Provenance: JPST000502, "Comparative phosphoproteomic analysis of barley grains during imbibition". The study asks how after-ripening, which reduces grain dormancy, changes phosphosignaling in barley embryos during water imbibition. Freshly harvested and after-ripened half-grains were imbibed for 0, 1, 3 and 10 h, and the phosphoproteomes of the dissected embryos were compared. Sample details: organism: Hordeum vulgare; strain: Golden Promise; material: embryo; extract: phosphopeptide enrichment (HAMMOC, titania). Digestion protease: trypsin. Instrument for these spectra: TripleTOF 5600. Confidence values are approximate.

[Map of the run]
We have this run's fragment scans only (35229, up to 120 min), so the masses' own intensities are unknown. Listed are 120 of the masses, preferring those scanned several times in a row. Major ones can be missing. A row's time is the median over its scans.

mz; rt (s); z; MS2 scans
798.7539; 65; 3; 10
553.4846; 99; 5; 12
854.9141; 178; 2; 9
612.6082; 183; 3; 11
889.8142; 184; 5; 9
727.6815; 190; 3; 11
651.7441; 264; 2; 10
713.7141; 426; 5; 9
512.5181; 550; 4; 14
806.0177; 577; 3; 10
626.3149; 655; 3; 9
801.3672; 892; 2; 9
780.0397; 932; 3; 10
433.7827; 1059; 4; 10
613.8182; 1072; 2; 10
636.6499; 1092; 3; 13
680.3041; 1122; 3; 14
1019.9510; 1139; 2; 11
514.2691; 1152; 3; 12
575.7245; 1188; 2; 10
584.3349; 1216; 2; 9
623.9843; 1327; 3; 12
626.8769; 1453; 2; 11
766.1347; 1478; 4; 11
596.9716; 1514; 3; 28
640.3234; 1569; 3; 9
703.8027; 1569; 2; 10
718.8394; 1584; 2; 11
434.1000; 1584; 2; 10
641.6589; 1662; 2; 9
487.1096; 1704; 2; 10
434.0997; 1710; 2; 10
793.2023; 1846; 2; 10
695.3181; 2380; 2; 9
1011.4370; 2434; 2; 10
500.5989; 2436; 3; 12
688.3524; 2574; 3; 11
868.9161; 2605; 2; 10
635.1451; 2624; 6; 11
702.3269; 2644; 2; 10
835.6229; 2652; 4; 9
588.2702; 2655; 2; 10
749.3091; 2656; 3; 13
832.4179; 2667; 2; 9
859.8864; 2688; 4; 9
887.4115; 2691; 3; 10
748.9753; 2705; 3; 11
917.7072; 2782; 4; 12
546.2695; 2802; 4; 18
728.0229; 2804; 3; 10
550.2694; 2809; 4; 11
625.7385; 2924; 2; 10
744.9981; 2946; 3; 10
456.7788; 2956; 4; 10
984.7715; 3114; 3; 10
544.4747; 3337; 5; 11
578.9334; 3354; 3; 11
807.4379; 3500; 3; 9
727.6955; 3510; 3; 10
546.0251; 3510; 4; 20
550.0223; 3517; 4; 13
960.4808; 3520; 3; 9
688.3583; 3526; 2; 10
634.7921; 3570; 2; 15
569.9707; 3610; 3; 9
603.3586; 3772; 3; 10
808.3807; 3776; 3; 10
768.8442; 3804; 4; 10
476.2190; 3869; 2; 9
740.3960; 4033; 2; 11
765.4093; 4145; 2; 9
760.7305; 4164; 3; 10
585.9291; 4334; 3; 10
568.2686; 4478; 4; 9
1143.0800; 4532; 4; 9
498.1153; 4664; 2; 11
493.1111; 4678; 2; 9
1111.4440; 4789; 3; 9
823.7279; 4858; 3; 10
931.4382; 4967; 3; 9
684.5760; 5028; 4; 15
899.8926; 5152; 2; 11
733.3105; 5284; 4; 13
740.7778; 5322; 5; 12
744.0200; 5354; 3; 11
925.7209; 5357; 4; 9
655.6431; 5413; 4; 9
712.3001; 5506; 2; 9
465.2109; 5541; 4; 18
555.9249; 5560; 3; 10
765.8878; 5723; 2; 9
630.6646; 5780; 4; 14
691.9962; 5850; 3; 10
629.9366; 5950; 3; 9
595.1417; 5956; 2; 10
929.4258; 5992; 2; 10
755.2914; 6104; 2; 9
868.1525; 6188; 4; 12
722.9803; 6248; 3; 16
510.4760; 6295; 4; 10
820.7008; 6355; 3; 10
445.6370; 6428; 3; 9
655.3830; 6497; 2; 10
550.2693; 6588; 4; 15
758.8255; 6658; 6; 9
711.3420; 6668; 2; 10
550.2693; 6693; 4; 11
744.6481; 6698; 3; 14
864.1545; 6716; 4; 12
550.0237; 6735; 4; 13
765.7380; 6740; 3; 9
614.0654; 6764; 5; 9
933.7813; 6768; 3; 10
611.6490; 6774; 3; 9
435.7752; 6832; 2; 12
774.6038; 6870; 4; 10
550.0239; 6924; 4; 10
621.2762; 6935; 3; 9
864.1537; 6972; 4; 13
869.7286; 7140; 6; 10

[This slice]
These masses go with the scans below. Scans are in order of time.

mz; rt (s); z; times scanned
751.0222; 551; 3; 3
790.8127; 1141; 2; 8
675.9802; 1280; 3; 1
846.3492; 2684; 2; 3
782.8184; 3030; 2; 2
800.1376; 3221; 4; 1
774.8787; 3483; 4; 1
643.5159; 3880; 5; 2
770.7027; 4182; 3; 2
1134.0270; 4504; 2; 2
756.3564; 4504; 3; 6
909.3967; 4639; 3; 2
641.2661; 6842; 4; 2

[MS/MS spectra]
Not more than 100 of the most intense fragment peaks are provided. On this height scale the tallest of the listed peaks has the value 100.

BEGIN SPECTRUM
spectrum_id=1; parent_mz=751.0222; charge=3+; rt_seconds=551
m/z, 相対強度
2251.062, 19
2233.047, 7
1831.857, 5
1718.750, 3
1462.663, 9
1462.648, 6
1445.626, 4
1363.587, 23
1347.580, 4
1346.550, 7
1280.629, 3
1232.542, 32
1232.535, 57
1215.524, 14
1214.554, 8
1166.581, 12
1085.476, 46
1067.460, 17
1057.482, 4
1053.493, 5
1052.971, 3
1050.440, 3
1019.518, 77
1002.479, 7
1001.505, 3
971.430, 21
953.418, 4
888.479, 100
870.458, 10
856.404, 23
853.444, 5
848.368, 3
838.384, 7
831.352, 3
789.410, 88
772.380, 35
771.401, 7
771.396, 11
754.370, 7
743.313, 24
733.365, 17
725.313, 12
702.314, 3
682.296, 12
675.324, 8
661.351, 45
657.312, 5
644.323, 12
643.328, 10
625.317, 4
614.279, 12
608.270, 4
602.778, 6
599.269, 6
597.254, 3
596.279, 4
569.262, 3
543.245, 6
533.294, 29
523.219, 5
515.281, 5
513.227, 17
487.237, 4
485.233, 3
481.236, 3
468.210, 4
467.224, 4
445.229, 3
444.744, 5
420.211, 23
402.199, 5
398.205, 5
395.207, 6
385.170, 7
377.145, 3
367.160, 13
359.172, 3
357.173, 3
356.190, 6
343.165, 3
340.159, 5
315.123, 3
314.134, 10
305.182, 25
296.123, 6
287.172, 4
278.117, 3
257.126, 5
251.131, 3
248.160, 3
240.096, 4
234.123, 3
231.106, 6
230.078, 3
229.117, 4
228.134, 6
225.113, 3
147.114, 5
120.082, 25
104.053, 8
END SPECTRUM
What each peak is: y1+ +K = 147.114, y2+ +T = 248.160, y3+ +G = 305.182, y4+ +D = 420.211, y5+ +L = 533.294, y6+ +Q = 661.351, y7+ +Q = 789.410, y7++ = 395.207, y8+ +V = 888.479, y8++ = 444.744, y9+ +M = 1019.518, y10+ +F = 1166.581, y11+ +N = 1280.629, b3+ +DPT = 314.134, b4+ +A = 385.170, b5+ +Q = 513.227, b6+ +T = 614.279, b7+ +E = 743.313, b8+ +L = 856.404, b9+ +D = 971.430, b10+ +N = 1085.476, b11+ +F = 1232.542, b12+ +M = 1363.587, b13+ +V = 1462.648, b15+ +QQ = 1718.750, b16+ +L = 1831.857, y3-H2O+ = 287.172, y4-H2O+ = 402.199, y5-H2O+ = 515.281, y6-NH3+ = 644.323, y7-H2O+ = 771.401, y7-NH3+ = 772.380, y8-H2O+ = 870.458, y9-H2O+ = 1001.505, y9-NH3+ = 1002.479, b3-H2O+ = 296.123, b4-H2O+ = 367.160, b6-NH3+ = 597.254, b7-H2O+ = 725.313, b8-H2O+ = 838.384, b9-H2O+ = 953.418, b10-H2O+ = 1067.460, b11-NH3+ = 1215.524, b12-NH3+ = 1346.550, b13-NH3+ = 1445.626, a5+ = 485.233, a10+ = 1057.482, precursor+ = 2251.062, internal VQ = 228.134, internal LD = 229.117, internal DN = 230.078, internal QQ = 257.126, internal VQQ = 356.190, internal MVQ = 359.172, internal DNF = 377.145, internal PTAQ = 398.205, imm(M) = 104.053, imm(F) = 120.082
Candidate peptides:
- DPTAQTELDNFMVQQLDGTK, probability 0.98

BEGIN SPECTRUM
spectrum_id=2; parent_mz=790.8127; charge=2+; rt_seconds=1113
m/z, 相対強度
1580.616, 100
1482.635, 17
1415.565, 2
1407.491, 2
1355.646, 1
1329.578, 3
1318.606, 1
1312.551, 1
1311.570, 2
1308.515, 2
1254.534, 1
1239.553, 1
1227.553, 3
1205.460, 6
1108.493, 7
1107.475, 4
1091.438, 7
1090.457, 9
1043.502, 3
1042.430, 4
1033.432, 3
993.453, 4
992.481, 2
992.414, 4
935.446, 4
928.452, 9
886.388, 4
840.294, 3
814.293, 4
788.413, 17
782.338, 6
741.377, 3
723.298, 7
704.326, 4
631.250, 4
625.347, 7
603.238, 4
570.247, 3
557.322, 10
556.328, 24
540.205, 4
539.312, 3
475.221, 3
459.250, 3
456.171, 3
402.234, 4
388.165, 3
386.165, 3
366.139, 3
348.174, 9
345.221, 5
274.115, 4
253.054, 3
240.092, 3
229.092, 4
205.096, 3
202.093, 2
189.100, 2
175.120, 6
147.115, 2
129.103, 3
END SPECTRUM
What each peak is: y1+ +R = 175.120, y3+ +GL = 345.221, y6+ +PGG = 556.328, y8+ +YS(+79.97) = 886.388, y9+ +M(+15.99) = 1033.432, y10+ +G = 1090.457, y11+ +D = 1205.460, y11++ = 603.238, b4+ = 229.092, y7-H3PO4+ = 625.347, y8-H3PO4+ = 788.413, y9-H3PO4+ = 935.446, y10-H3PO4+ = 992.481, y11-H3PO4+ = 1107.475, y12-H3PO4+ = 1254.534, y13-H3PO4+ = 1311.570, b8-CH4SO+ = 631.250, b9-H2O+ = 840.294, b15-H3PO4+ = 1308.515
Candidate peptides:
- GGGGFDGM(+15.99)YS(+79.97)PGGGLR, probability 0.99

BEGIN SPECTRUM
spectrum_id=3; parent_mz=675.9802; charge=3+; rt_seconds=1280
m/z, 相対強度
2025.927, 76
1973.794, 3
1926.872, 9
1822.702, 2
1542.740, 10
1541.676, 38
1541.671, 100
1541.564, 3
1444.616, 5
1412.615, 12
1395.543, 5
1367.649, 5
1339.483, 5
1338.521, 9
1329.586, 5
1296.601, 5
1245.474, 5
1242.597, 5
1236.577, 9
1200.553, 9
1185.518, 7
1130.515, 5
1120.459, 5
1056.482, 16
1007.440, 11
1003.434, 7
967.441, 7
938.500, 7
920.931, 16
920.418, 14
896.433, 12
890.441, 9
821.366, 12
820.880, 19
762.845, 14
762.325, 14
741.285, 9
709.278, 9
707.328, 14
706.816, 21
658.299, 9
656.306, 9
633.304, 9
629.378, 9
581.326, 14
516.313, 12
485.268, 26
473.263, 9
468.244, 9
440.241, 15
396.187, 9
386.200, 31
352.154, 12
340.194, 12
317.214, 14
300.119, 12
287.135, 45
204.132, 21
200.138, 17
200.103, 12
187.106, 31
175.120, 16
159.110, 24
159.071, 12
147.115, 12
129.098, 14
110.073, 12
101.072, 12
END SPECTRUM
What each peak is: y1+ +K = 147.115, y2+ +G = 204.132, y3+ +I = 317.214, y3++ = 159.110, y5+ +TY = 581.326, y8+ +PC(+305.07)V = 1185.518, y10+ +SG = 1329.586, y11+ +D = 1444.616, y12+ +P = 1541.671, y13++ +V = 820.880, y15++ +AQ = 920.418, y16+ +S = 1926.872, b2+ +VS = 187.106, b4+ +AQ = 386.200, b5+ +V = 485.268, y12-H2O++ = 762.325, b5-NH3+ = 468.244, internal SAQ = 287.135, internal PDS = 300.119
Candidate peptides:
- VSAQVPDSGPC(+305.07)VTYIGK, probability 0.85

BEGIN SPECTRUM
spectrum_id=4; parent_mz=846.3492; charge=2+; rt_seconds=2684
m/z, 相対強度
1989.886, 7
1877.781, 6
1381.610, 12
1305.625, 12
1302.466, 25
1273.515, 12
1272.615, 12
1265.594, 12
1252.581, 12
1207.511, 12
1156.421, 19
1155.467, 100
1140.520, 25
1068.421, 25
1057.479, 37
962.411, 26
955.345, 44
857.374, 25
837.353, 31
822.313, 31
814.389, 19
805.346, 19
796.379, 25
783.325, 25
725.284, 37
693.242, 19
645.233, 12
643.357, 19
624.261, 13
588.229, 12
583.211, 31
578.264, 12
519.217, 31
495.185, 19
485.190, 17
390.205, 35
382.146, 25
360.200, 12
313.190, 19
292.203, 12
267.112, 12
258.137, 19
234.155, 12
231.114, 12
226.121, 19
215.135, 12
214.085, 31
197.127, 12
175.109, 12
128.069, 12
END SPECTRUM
What each peak is: y5+ = 583.211, y8+ +DEQ = 955.345, y9+ +L = 1068.421, y10+ +S = 1155.467, y11+ +M(+15.99) = 1302.466, y12++ +F = 725.284, b3+ +ELF = 390.205, b5+ +M(+15.99)S = 624.261, y3-H3PO4+ = 313.190, y7-H2O+ = 822.313, y8-H3PO4+ = 857.374, y10-H3PO4+ = 1057.479, a2+ = 215.135, precursor-H2O++ = 837.353, internal FM(+15.99)S = 382.146
Candidate peptides:
- ELFM(+15.99)SLDEQGDS(+79.97)PK, probability 0.99

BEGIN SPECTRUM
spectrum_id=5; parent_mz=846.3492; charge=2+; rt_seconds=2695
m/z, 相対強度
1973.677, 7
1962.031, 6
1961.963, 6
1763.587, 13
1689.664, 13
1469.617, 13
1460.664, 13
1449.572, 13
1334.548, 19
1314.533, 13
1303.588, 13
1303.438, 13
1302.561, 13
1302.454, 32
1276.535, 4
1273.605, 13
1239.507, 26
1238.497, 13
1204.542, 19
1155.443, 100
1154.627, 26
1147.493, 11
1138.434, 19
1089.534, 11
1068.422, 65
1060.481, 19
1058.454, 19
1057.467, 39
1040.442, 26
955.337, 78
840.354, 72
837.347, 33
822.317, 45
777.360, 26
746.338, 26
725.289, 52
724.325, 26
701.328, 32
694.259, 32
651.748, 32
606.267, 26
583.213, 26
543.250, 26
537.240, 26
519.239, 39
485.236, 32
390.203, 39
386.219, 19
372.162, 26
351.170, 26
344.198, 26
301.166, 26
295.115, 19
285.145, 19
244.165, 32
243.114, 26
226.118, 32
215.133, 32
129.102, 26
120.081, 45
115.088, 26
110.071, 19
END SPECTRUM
Same precursor as scan 4 and at about the same time. Recurring here: that scan's b3+, y5+, y8+, y9+, y10+ and y12++.
What each peak is: y2+ +PK = 244.165, y5+ +GDS(+79.97) = 583.213, y8+ +DEQ = 955.337, y9+ +L = 1068.422, y10+ +S = 1155.443, y11++ +M(+15.99) = 651.748, y12+ +F = 1449.572, y12++ = 725.289, b3+ +ELF = 390.203, b4+ +M(+15.99) = 537.240, y1-H2O+ = 129.102, y5-H3PO4+ = 485.236, y7-H2O+ = 822.317, y10-H3PO4+ = 1057.467, y10-NH3+ = 1138.434, y11-CH4SO+ = 1238.497, b5-H2O+ = 606.267, precursor-H2O++ = 837.347, imm(F) = 120.081
Candidate peptides:
- ELFM(+15.99)SLDEQGDS(+79.97)PK, probability 0.99

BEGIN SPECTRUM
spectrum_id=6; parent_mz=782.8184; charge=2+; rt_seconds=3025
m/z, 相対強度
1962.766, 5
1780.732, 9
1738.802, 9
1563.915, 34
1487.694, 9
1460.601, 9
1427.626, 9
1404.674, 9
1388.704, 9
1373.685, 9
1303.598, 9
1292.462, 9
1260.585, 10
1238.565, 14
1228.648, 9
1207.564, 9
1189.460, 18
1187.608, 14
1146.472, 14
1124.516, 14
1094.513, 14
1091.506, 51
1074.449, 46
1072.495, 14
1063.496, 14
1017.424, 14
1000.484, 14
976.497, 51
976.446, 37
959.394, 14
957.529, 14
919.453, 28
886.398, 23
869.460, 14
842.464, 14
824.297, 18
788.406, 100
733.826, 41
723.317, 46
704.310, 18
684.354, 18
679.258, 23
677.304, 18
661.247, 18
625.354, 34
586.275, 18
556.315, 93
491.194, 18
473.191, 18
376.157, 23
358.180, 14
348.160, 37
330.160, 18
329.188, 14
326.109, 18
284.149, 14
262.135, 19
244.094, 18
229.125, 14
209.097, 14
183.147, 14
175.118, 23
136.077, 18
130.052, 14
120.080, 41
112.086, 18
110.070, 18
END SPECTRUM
Relative to scan 2, this peptide measures about 15.99 Da lighter. Recurring here: scan 2's y1+, y6+ and y8+. Shifted by that mass: scan 2's y9+ to 1017.424, y10+ to 1074.449, y11+ to 1189.460.
What each peak is: y1+ +R = 175.118, y6+ = 556.315, y7+ +S(+79.97) = 723.317, y8+ +Y = 886.398, y9+ +M = 1017.424, y10+ +G = 1074.449, y11+ +D = 1189.460, b5+ = 376.157, b6+ +D = 491.194, b8+ +GM = 679.258, y7-H3PO4+ = 625.354, y8-H3PO4+ = 788.406, y9-H3PO4+ = 919.453, y11-H3PO4+ = 1091.506, y12-H3PO4+ = 1238.565, b8-H2O+ = 661.247, b9-H2O+ = 824.297, precursor-H3PO4++ = 733.826, imm(R-NH3) = 112.086, imm(F) = 120.080, imm(Y) = 136.077
Candidate peptides:
- GGGGFDGMYS(+79.97)PGGGLR, probability 0.99

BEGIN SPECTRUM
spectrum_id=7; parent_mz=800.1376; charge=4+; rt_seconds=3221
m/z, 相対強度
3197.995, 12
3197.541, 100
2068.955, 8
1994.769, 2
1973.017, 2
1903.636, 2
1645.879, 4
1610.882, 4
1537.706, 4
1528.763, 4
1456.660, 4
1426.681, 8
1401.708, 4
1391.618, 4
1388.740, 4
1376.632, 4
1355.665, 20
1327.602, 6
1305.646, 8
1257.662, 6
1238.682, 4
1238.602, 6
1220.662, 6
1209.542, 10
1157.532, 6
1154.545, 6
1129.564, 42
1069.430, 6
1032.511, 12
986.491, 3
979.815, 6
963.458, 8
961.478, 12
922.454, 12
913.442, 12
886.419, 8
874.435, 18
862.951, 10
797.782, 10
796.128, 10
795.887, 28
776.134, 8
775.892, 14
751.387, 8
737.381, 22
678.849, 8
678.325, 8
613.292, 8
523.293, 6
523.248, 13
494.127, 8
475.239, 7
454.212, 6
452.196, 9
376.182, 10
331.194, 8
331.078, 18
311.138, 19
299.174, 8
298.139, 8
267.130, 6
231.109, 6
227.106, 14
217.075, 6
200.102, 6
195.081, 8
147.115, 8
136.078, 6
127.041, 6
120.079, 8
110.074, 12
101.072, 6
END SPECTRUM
What each peak is: y1+ +K = 147.115, y3+ +ND = 376.182, y4+ +F = 523.248, y6+ +TL = 737.381, y7+ +H = 874.435, y8+ +S = 961.478, y9+ +A = 1032.511, y10+ +P = 1129.564, y12+ +PE = 1355.665, y12++ = 678.325, y13+ +A = 1426.681, y16++ +GLQ = 862.951, b15++ = 886.419, b18+ +APE = 2068.955, y14-NH3+ = 1537.706, y17-H2O++ = 922.454, y23-H3PO4++ = 1257.662, b3-H2O+ = 311.138, b12-NH3+ = 1456.660, precursor-NH3++++ = 795.887, internal APE = 298.139, internal GLQ = 299.174, imm(Q) = 101.072, imm(H) = 110.074, imm(F) = 120.079
Candidate peptides:
- EAQWAT(+79.97)AQRTLHGLQAPEPASHTLFNDK, probability 0.85

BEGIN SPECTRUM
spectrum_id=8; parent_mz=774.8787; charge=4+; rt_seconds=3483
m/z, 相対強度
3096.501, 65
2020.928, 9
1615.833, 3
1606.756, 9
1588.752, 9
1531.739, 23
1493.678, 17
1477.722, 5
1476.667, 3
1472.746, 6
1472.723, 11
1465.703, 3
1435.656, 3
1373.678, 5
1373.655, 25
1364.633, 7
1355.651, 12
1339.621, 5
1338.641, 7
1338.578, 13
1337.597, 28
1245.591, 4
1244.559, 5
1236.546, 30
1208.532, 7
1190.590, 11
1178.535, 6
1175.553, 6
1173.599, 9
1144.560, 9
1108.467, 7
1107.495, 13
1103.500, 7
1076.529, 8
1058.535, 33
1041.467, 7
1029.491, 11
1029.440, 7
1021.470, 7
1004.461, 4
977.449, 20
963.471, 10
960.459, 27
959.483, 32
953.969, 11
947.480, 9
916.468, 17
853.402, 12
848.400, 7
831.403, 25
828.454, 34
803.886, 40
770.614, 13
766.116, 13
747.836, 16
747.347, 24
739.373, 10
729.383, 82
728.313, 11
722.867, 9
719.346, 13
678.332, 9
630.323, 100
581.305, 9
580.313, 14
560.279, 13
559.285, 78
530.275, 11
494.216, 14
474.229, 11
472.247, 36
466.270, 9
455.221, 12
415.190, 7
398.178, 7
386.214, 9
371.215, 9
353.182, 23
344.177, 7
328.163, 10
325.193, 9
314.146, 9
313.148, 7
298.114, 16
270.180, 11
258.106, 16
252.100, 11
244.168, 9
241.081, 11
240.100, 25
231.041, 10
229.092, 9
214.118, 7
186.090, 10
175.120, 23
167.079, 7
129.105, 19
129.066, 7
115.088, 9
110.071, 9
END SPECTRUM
What each peak is: y1+ +R = 175.120, y4+ +PAE = 472.247, y5+ +S = 559.285, y6+ +A = 630.323, y7+ +V = 729.383, y8+ +V = 828.454, y9+ +C(+305.07) = 1236.546, y10+ +T = 1337.597, y12+ +GV = 1493.678, y12++ = 747.347, y13+ +L = 1606.756, y13++ = 803.886, y14++ +V = 853.402, y16++ +NS = 953.969, y17+ +N = 2020.928, b2+ +EQ = 258.106, b10+ = 1076.529, b11+ +N = 1190.590, y4-NH3+ = 455.221, y12-NH3+ = 1476.667, y13-H2O+ = 1588.752, b2-H2O+ = 240.100, b2-NH3+ = 241.081, b3-H2O+ = 353.182, b4-H2O+ = 466.270, b5-H2O+ = 580.313, b8-H2O+ = 831.403, b9-H2O+ = 959.483, b9-NH3+ = 960.459, b10-H2O+ = 1058.535, b13-H2O+ = 1373.655, b14-H2O+ = 1472.723, b20-H2O++ = 1175.553, precursor-NH3++++ = 770.614, precursor+ = 3096.501, internal VN = 214.118, internal NN = 229.092, internal VLG = 270.180, internal VNN = 328.163, imm(H) = 110.071
Candidate peptides:
- EQILNHGGQVNNSVLGVTC(+305.07)VVASPAER, probability 0.90

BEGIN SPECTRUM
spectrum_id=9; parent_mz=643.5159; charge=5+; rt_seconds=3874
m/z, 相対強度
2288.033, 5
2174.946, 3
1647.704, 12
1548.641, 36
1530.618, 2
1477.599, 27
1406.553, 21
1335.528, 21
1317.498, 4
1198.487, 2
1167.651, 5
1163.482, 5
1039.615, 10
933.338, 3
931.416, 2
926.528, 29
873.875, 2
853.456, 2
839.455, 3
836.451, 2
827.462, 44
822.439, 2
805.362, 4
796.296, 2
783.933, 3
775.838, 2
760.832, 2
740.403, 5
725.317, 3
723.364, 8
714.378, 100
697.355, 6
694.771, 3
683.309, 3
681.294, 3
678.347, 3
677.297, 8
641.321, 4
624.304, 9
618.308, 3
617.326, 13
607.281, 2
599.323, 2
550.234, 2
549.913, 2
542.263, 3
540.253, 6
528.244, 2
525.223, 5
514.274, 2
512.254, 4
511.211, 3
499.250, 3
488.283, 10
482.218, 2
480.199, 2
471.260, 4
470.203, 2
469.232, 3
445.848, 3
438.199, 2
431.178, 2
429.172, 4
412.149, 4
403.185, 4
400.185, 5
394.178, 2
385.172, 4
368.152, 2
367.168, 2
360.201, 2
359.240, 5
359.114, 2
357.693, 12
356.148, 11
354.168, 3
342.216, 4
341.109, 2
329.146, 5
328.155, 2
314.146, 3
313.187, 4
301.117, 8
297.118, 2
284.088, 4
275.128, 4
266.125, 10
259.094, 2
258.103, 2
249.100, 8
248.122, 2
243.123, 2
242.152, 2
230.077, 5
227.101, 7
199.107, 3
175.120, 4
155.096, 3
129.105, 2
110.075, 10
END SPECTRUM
What each peak is: y1+ +R = 175.120, y3+ +LA = 359.240, y4+ +E = 488.283, y5+ +E = 617.326, y6+ +P = 714.378, y6++ = 357.693, y7+ +L = 827.462, y8+ +V = 926.528, y9+ +L = 1039.615, y14++ = 783.933, b2+ +HQ = 266.125, b3+ +H = 403.185, b4+ +H = 540.253, b5+ +H = 677.297, b6+ +Q = 805.362, b10+ = 1163.482, b12+ +GD = 1335.528, b12+++ = 445.848, b13+ +A = 1406.553, b14+ +A = 1477.599, b15+ +A = 1548.641, b16+ +V = 1647.704, b16+++ = 549.913, b17++ +V = 873.875, b18++ +D = 931.416, b21+ +NAQ = 2174.946, b22+ +L = 2288.033, y3-NH3+ = 342.216, y4-NH3+ = 471.260, y5-H2O+ = 599.323, y6-NH3+ = 697.355, b2-NH3+ = 249.100, b3-H2O+ = 385.172, b6-H2O++ = 394.178, b8-H2O++ = 480.199, b12-H2O+ = 1317.498, b13-H2O++ = 694.771, b15-H2O+ = 1530.618, internal PE-CO = 199.107, internal PE = 227.101, internal DN = 230.077, internal QL = 242.152, internal EE = 259.094, internal HH = 275.128, internal QGD = 301.117, internal AQL = 313.187, internal NAQ = 314.146, internal VDN = 329.146, internal PEE = 356.148, internal VDNA = 400.185, internal DNAQ = 429.172, internal LPEE = 469.232
Candidate peptides:
- HQHHHQGDGEGDAAAVVDNAQLVLPEELAR, probability 0.99

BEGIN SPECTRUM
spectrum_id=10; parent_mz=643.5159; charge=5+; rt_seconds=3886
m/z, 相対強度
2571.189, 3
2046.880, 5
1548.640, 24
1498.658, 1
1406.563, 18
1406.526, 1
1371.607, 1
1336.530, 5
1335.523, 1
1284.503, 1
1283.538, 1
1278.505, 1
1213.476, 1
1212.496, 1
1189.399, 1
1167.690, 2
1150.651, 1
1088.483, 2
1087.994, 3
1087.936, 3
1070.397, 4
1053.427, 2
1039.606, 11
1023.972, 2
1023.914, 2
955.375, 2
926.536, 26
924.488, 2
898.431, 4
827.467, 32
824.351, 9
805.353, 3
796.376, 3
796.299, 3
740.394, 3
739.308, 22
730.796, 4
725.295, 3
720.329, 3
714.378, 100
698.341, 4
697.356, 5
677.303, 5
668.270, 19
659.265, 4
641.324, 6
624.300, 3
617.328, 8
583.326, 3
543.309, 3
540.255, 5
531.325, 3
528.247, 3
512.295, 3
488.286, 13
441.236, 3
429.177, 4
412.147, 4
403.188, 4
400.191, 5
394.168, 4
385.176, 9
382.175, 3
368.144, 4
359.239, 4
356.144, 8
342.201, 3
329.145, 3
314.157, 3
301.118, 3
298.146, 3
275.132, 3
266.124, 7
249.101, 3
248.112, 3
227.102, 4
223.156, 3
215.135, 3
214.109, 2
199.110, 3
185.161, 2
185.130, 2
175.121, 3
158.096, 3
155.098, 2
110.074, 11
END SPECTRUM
Same precursor as scan 9 and at about the same time. Recurring here: scan 9's y1+, y3+, y4+, y5+, y6+, y7+, y8+ and y9+.
What each peak is: y1+ +R = 175.121, y3+ +LA = 359.239, y4+ +E = 488.286, y5+ +E = 617.328, y6+ +P = 714.378, y7+ +L = 827.467, y8+ +V = 926.536, y9+ +L = 1039.606, y10+ +Q = 1167.690, b2+ +HQ = 266.124, b3+ +H = 403.188, b5+ +HH = 677.303, b6+ +Q = 805.353, b12+ = 1335.523, b12++ = 668.270, b13+ +A = 1406.563, b14++ +A = 739.308, b15+ +A = 1548.640, b16++ +V = 824.351, b20+ = 2046.880, b23+++ +QLV = 796.376, y6-NH3+ = 697.356, y10-NH3+ = 1150.651, b2-H2O+ = 248.112, b2-NH3+ = 249.101, b3-H2O+ = 385.176, b12-H2O++ = 659.265, b14-NH3++ = 730.796, internal LA = 185.130, internal PE-CO = 199.110, internal PE = 227.102, internal QGD = 301.118, internal VDN = 329.145, internal PEE = 356.144, internal DNAQ = 429.177, imm(H) = 110.074
Candidate peptides:
- HQHHHQGDGEGDAAAVVDNAQLVLPEELAR, probability 0.99

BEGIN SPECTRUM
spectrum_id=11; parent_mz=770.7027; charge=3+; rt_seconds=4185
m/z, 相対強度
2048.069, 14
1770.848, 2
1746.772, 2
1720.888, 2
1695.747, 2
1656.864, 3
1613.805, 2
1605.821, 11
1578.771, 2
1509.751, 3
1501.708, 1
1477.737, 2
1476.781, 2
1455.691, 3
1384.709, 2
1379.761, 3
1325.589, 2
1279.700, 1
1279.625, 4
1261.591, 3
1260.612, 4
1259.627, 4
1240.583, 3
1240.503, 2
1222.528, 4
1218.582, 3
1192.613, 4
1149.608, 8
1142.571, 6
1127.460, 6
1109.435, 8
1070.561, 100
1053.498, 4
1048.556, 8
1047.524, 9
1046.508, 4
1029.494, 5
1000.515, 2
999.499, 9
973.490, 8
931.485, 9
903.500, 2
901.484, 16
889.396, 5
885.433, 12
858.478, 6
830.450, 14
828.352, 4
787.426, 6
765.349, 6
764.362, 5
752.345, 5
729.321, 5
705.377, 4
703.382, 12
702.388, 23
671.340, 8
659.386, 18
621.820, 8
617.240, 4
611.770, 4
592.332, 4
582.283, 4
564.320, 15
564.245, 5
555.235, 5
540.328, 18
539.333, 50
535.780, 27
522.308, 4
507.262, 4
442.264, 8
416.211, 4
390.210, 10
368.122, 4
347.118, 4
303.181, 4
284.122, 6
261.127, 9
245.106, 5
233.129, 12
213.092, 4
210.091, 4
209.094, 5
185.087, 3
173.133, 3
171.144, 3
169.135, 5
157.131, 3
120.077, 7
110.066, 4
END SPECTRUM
What each peak is: y3+ +GAR = 303.181, y4+ +S = 390.210, y7+ +GLV = 659.386, y9+ +AQ = 858.478, y10+ +D = 973.490, y11+ +P = 1070.561, y11++ = 535.780, y12++ +L = 592.332, y14+ +NS = 1384.709, b3+ +S(+79.97)IS = 368.122, b11+ = 1127.460, b11-H3PO4+ = 1029.494, b11-H2O+ = 1109.435, b12-H3PO4+ = 1142.571, b12-H2O+ = 1222.528, internal PDA = 284.122
Candidate peptides:
- S(+79.97)ISPSTSSVNSLPDAQGLVSGAR, probability 0.45
- SIS(+79.97)PSTSSVNSLPDAQGLVSGAR, probability 0.40
The fragments leave the site open.
Likely co-fragmented peptide: M(+15.99)IPTKPM(+15.99)VVETFAQYPPLGR, 3+, precursor 769.73. Ions: b2+ = 261.127, y5+ = 539.333, y7+ = 830.450, y8+ = 901.484, y9+ = 1048.556, y10+ = 1149.608, y13+ = 1476.781, b13+ = 1477.737

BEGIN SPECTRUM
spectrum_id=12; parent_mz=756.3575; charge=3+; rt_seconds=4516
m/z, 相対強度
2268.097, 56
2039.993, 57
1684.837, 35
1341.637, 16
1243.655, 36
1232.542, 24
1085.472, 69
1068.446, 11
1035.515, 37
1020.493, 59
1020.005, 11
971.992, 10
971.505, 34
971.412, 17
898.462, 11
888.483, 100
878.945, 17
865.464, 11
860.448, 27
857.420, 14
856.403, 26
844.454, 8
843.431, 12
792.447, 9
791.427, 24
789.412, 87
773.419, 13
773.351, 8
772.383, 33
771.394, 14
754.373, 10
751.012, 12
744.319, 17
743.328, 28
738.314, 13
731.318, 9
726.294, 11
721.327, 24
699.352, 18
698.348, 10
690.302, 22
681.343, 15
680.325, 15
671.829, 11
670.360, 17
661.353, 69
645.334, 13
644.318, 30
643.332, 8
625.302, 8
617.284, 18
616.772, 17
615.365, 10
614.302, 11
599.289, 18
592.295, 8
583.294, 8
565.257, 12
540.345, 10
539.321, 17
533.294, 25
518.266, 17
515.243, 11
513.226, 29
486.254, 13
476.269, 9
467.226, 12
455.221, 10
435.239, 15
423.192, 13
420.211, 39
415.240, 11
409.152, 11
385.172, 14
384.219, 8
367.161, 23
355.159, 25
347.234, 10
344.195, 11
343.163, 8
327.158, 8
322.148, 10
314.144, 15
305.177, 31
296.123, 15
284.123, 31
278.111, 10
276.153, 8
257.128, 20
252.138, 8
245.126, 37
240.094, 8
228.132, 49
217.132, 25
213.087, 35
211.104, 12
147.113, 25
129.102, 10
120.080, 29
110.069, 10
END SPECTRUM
Compared with scan 1, the neutral mass is about 16.01 Da heavier. Shared peaks include scan 1's b11+, y1+, y3+, y4+, y5+, y6+, y7+ and y8+. Shifted by that mass: scan 1's y9+ to 1035.515.
What each peak is: y1+ +K = 147.113, y3+ +GT = 305.177, y4+ +D = 420.211, y5+ +L = 533.294, y6+ +Q = 661.353, y7+ +Q = 789.412, y8+ +V = 888.483, y9+ +M(+15.99) = 1035.515, y9++ = 518.266, b2+ +DP = 213.087, b4+ +TA = 385.172, b5+ +Q = 513.226, b7+ +TE = 743.328, b8+ +L = 856.403, b9+ +D = 971.412, b10+ +N = 1085.472, b11+ +F = 1232.542, y1-H2O+ = 129.102, y6-H2O+ = 643.332, y6-NH3+ = 644.318, y7-H2O+ = 771.394, y7-NH3+ = 772.383, y13-NH3++ = 754.373, b3-H2O+ = 296.123, b4-H2O+ = 367.161, b7-NH3+ = 726.294, b10-NH3+ = 1068.446, internal LDN = 343.163, internal NFM(+15.99) = 409.152, imm(F) = 120.080
Candidate peptides:
- DPTAQTELDNFM(+15.99)VQQLDGTK, probability 0.99

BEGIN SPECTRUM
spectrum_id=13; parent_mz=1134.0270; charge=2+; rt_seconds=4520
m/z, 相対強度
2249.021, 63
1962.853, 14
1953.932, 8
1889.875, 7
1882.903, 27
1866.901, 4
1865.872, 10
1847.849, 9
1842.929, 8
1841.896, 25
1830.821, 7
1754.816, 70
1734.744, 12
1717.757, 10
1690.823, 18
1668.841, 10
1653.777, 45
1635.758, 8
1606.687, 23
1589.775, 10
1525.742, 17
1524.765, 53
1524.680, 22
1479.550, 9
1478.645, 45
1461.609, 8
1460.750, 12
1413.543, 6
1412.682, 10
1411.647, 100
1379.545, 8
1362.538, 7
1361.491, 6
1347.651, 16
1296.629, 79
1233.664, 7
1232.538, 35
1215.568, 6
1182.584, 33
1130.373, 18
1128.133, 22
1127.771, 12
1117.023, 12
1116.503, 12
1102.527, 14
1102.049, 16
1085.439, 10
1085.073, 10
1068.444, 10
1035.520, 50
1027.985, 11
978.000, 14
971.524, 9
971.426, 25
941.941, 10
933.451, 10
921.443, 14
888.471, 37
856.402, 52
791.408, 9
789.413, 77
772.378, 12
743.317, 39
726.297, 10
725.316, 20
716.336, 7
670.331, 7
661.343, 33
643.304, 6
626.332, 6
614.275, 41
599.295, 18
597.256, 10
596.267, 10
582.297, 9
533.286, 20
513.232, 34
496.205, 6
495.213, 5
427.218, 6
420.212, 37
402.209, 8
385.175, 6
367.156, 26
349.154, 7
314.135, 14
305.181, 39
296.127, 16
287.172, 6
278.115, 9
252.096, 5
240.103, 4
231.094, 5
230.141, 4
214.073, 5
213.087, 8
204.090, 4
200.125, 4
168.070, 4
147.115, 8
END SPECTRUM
The same neutral mass as scan 12, at another charge and at about the same time. Shared peaks include scan 12's y1+, y3+, y4+, y5+, y6+, y7+, y8+ and y9+.
What each peak is: y1+ +K = 147.115, y3+ +GT = 305.181, y4+ +D = 420.212, y5+ +L = 533.286, y6+ +Q = 661.343, y7+ +Q = 789.413, y8+ +V = 888.471, y9+ +M(+15.99) = 1035.520, y10+ +F = 1182.584, y11+ +N = 1296.629, y12+ +D = 1411.647, y13+ +L = 1524.765, y14+ +E = 1653.777, y15+ +T = 1754.816, y16+ +Q = 1882.903, y16++ = 941.941, y17+ +A = 1953.932, y18++ +T = 1027.985, b2+ +DP = 213.087, b3+ +T = 314.135, b4+ +A = 385.175, b5+ +Q = 513.232, b6+ +T = 614.275, b7+ +E = 743.317, b8+ +L = 856.402, b9+ +D = 971.426, b11+ +NF = 1232.538, b13+ +M(+15.99)V = 1478.645, b14+ +Q = 1606.687, b15+ +Q = 1734.744, b16+ +L = 1847.849, b17+ +D = 1962.853, y3-H2O+ = 287.172, y7-NH3+ = 772.378, y12-CH4SO+ = 1347.651, y14-CH4SO+ = 1589.775, y14-H2O+ = 1635.758, y15-CH4SO+ = 1690.823, y16-NH3+ = 1865.872, y16-NH3++ = 933.451, b3-H2O+ = 296.127, b4-H2O+ = 367.156, b5-H2O+ = 495.213, b5-NH3+ = 496.205, b6-H2O+ = 596.267, b6-NH3+ = 597.256, b7-H2O+ = 725.316, b7-NH3+ = 726.297, b10-NH3+ = 1068.444, b12-NH3+ = 1362.538, b13-NH3+ = 1461.609, b15-NH3+ = 1717.757, b16-NH3+ = 1830.821
Candidate peptides:
- DPTAQTELDNFM(+15.99)VQQLDGTK, probability 0.98

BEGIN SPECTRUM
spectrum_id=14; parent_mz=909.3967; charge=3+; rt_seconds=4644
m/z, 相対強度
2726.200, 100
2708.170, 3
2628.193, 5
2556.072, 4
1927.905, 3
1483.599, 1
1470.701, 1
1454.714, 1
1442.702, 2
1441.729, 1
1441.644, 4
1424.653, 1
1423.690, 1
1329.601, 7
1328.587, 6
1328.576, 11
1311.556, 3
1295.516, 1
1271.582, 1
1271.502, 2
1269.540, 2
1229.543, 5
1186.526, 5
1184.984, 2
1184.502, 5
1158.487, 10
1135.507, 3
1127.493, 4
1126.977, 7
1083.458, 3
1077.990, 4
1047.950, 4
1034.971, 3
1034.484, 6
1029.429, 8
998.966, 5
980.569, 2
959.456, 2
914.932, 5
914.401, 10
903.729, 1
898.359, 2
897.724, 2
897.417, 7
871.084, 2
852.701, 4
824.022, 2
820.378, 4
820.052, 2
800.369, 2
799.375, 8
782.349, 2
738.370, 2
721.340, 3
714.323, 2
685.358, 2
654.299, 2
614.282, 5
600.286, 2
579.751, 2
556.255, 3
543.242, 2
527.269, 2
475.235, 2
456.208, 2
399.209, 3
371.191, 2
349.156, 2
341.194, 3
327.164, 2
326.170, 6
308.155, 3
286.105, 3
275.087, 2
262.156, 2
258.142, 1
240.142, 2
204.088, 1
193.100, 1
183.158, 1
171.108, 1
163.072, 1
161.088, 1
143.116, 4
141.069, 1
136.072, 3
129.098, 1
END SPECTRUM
What each peak is: y2+ +SR = 262.156, y3+ +H = 399.209, y4+ +Q = 527.269, y7+ +NAS = 799.375, y8+ +D = 914.401, y9+ +D = 1029.429, y10+ +E = 1158.487, y10++ = 579.751, y11+ +L = 1271.582, y12+ +G = 1328.587, y13+ +L = 1441.644, y13++ = 721.340, y16++ +NC(+57.02)L = 914.932, y17+ +V = 1927.905, y18++ +S(+79.97) = 1047.950, y19++ +A = 1083.458, y20++ +S = 1126.977, y21++ +D = 1184.502, y23+ +ST = 2556.072, y23+++ = 852.701, b3+ +GIS = 258.142, b9+ = 898.359, y7-NH3+ = 782.349, y12-NH3+ = 1311.556, y13-NH3+ = 1424.653, y18-H3PO4++ = 998.966, y19-H3PO4++ = 1034.484, y20-H3PO4++ = 1077.990, y21-H3PO4++ = 1135.507, y23-H3PO4++ = 1229.543, y23-H2O++ = 1269.540, b5-H2O+ = 456.208, b6-H2O+ = 543.242, b7-H2O+ = 614.282, b9-H3PO4+ = 800.369, b15-H3PO4+ = 1470.701, a2+ = 143.116, precursor-NH3+++ = 903.729, y12+ iso1 = 1329.601
Candidate peptides:
- GISTDSAS(+79.97)VNC(+57.02)LLGLEDDNASQHSR, probability 0.99

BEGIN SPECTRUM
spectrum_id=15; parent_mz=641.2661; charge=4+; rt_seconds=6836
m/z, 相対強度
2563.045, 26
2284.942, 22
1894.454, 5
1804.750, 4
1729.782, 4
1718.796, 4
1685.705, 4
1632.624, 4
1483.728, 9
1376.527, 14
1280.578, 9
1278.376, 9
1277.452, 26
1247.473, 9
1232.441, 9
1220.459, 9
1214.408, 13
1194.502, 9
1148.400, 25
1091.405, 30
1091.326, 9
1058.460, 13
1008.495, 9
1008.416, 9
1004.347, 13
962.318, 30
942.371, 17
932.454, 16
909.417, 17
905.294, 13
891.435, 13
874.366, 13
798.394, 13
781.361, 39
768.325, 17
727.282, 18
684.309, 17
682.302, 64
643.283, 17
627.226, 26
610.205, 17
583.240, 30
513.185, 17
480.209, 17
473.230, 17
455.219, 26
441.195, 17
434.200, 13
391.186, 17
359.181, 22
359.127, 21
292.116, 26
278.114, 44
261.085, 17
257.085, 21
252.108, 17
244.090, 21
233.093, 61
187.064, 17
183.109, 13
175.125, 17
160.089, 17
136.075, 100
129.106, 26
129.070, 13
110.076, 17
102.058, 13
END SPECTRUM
What each peak is: y7+ = 1091.405, y9+ +GE = 1277.452, y10+ +V = 1376.527, y18+ = 2284.942, b2+ +YN = 278.114, b8++ = 480.209, b9+ +V = 1058.460, y13-NH3+ = 1685.705, b2-NH3+ = 261.085, b6-CH4SO+ = 682.302, b8-NH3+ = 942.371, imm(Y) = 136.075
Candidate peptides:
- YNPSM(+15.99)HNVVQVGEGDYNSC(+305.07)K, probability 0.35

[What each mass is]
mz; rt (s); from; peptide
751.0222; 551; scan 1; DPTAQTELDNFMVQQLDGTK
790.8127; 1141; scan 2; GGGGFDGM(+15.99)YS(+79.97)PGGGLR
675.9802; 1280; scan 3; VSAQVPDSGPC(+305.07)VTYIGK
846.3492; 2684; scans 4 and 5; ELFM(+15.99)SLDEQGDS(+79.97)PK
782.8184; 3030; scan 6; GGGGFDGMYS(+79.97)PGGGLR
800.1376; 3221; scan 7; EAQWAT(+79.97)AQRTLHGLQAPEPASHTLFNDK
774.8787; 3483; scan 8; EQILNHGGQVNNSVLGVTC(+305.07)VVASPAER
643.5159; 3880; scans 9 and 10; HQHHHQGDGEGDAAAVVDNAQLVLPEELAR
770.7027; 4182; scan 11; S(+79.97)ISPSTSSVNSLPDAQGLVSGAR (site uncertain)
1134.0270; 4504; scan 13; DPTAQTELDNFM(+15.99)VQQLDGTK
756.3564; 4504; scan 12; DPTAQTELDNFM(+15.99)VQQLDGTK
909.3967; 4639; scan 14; GISTDSAS(+79.97)VNC(+57.02)LLGLEDDNASQHSR
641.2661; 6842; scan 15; YNPSM(+15.99)HNVVQVGEGDYNSC(+305.07)K (only a guess)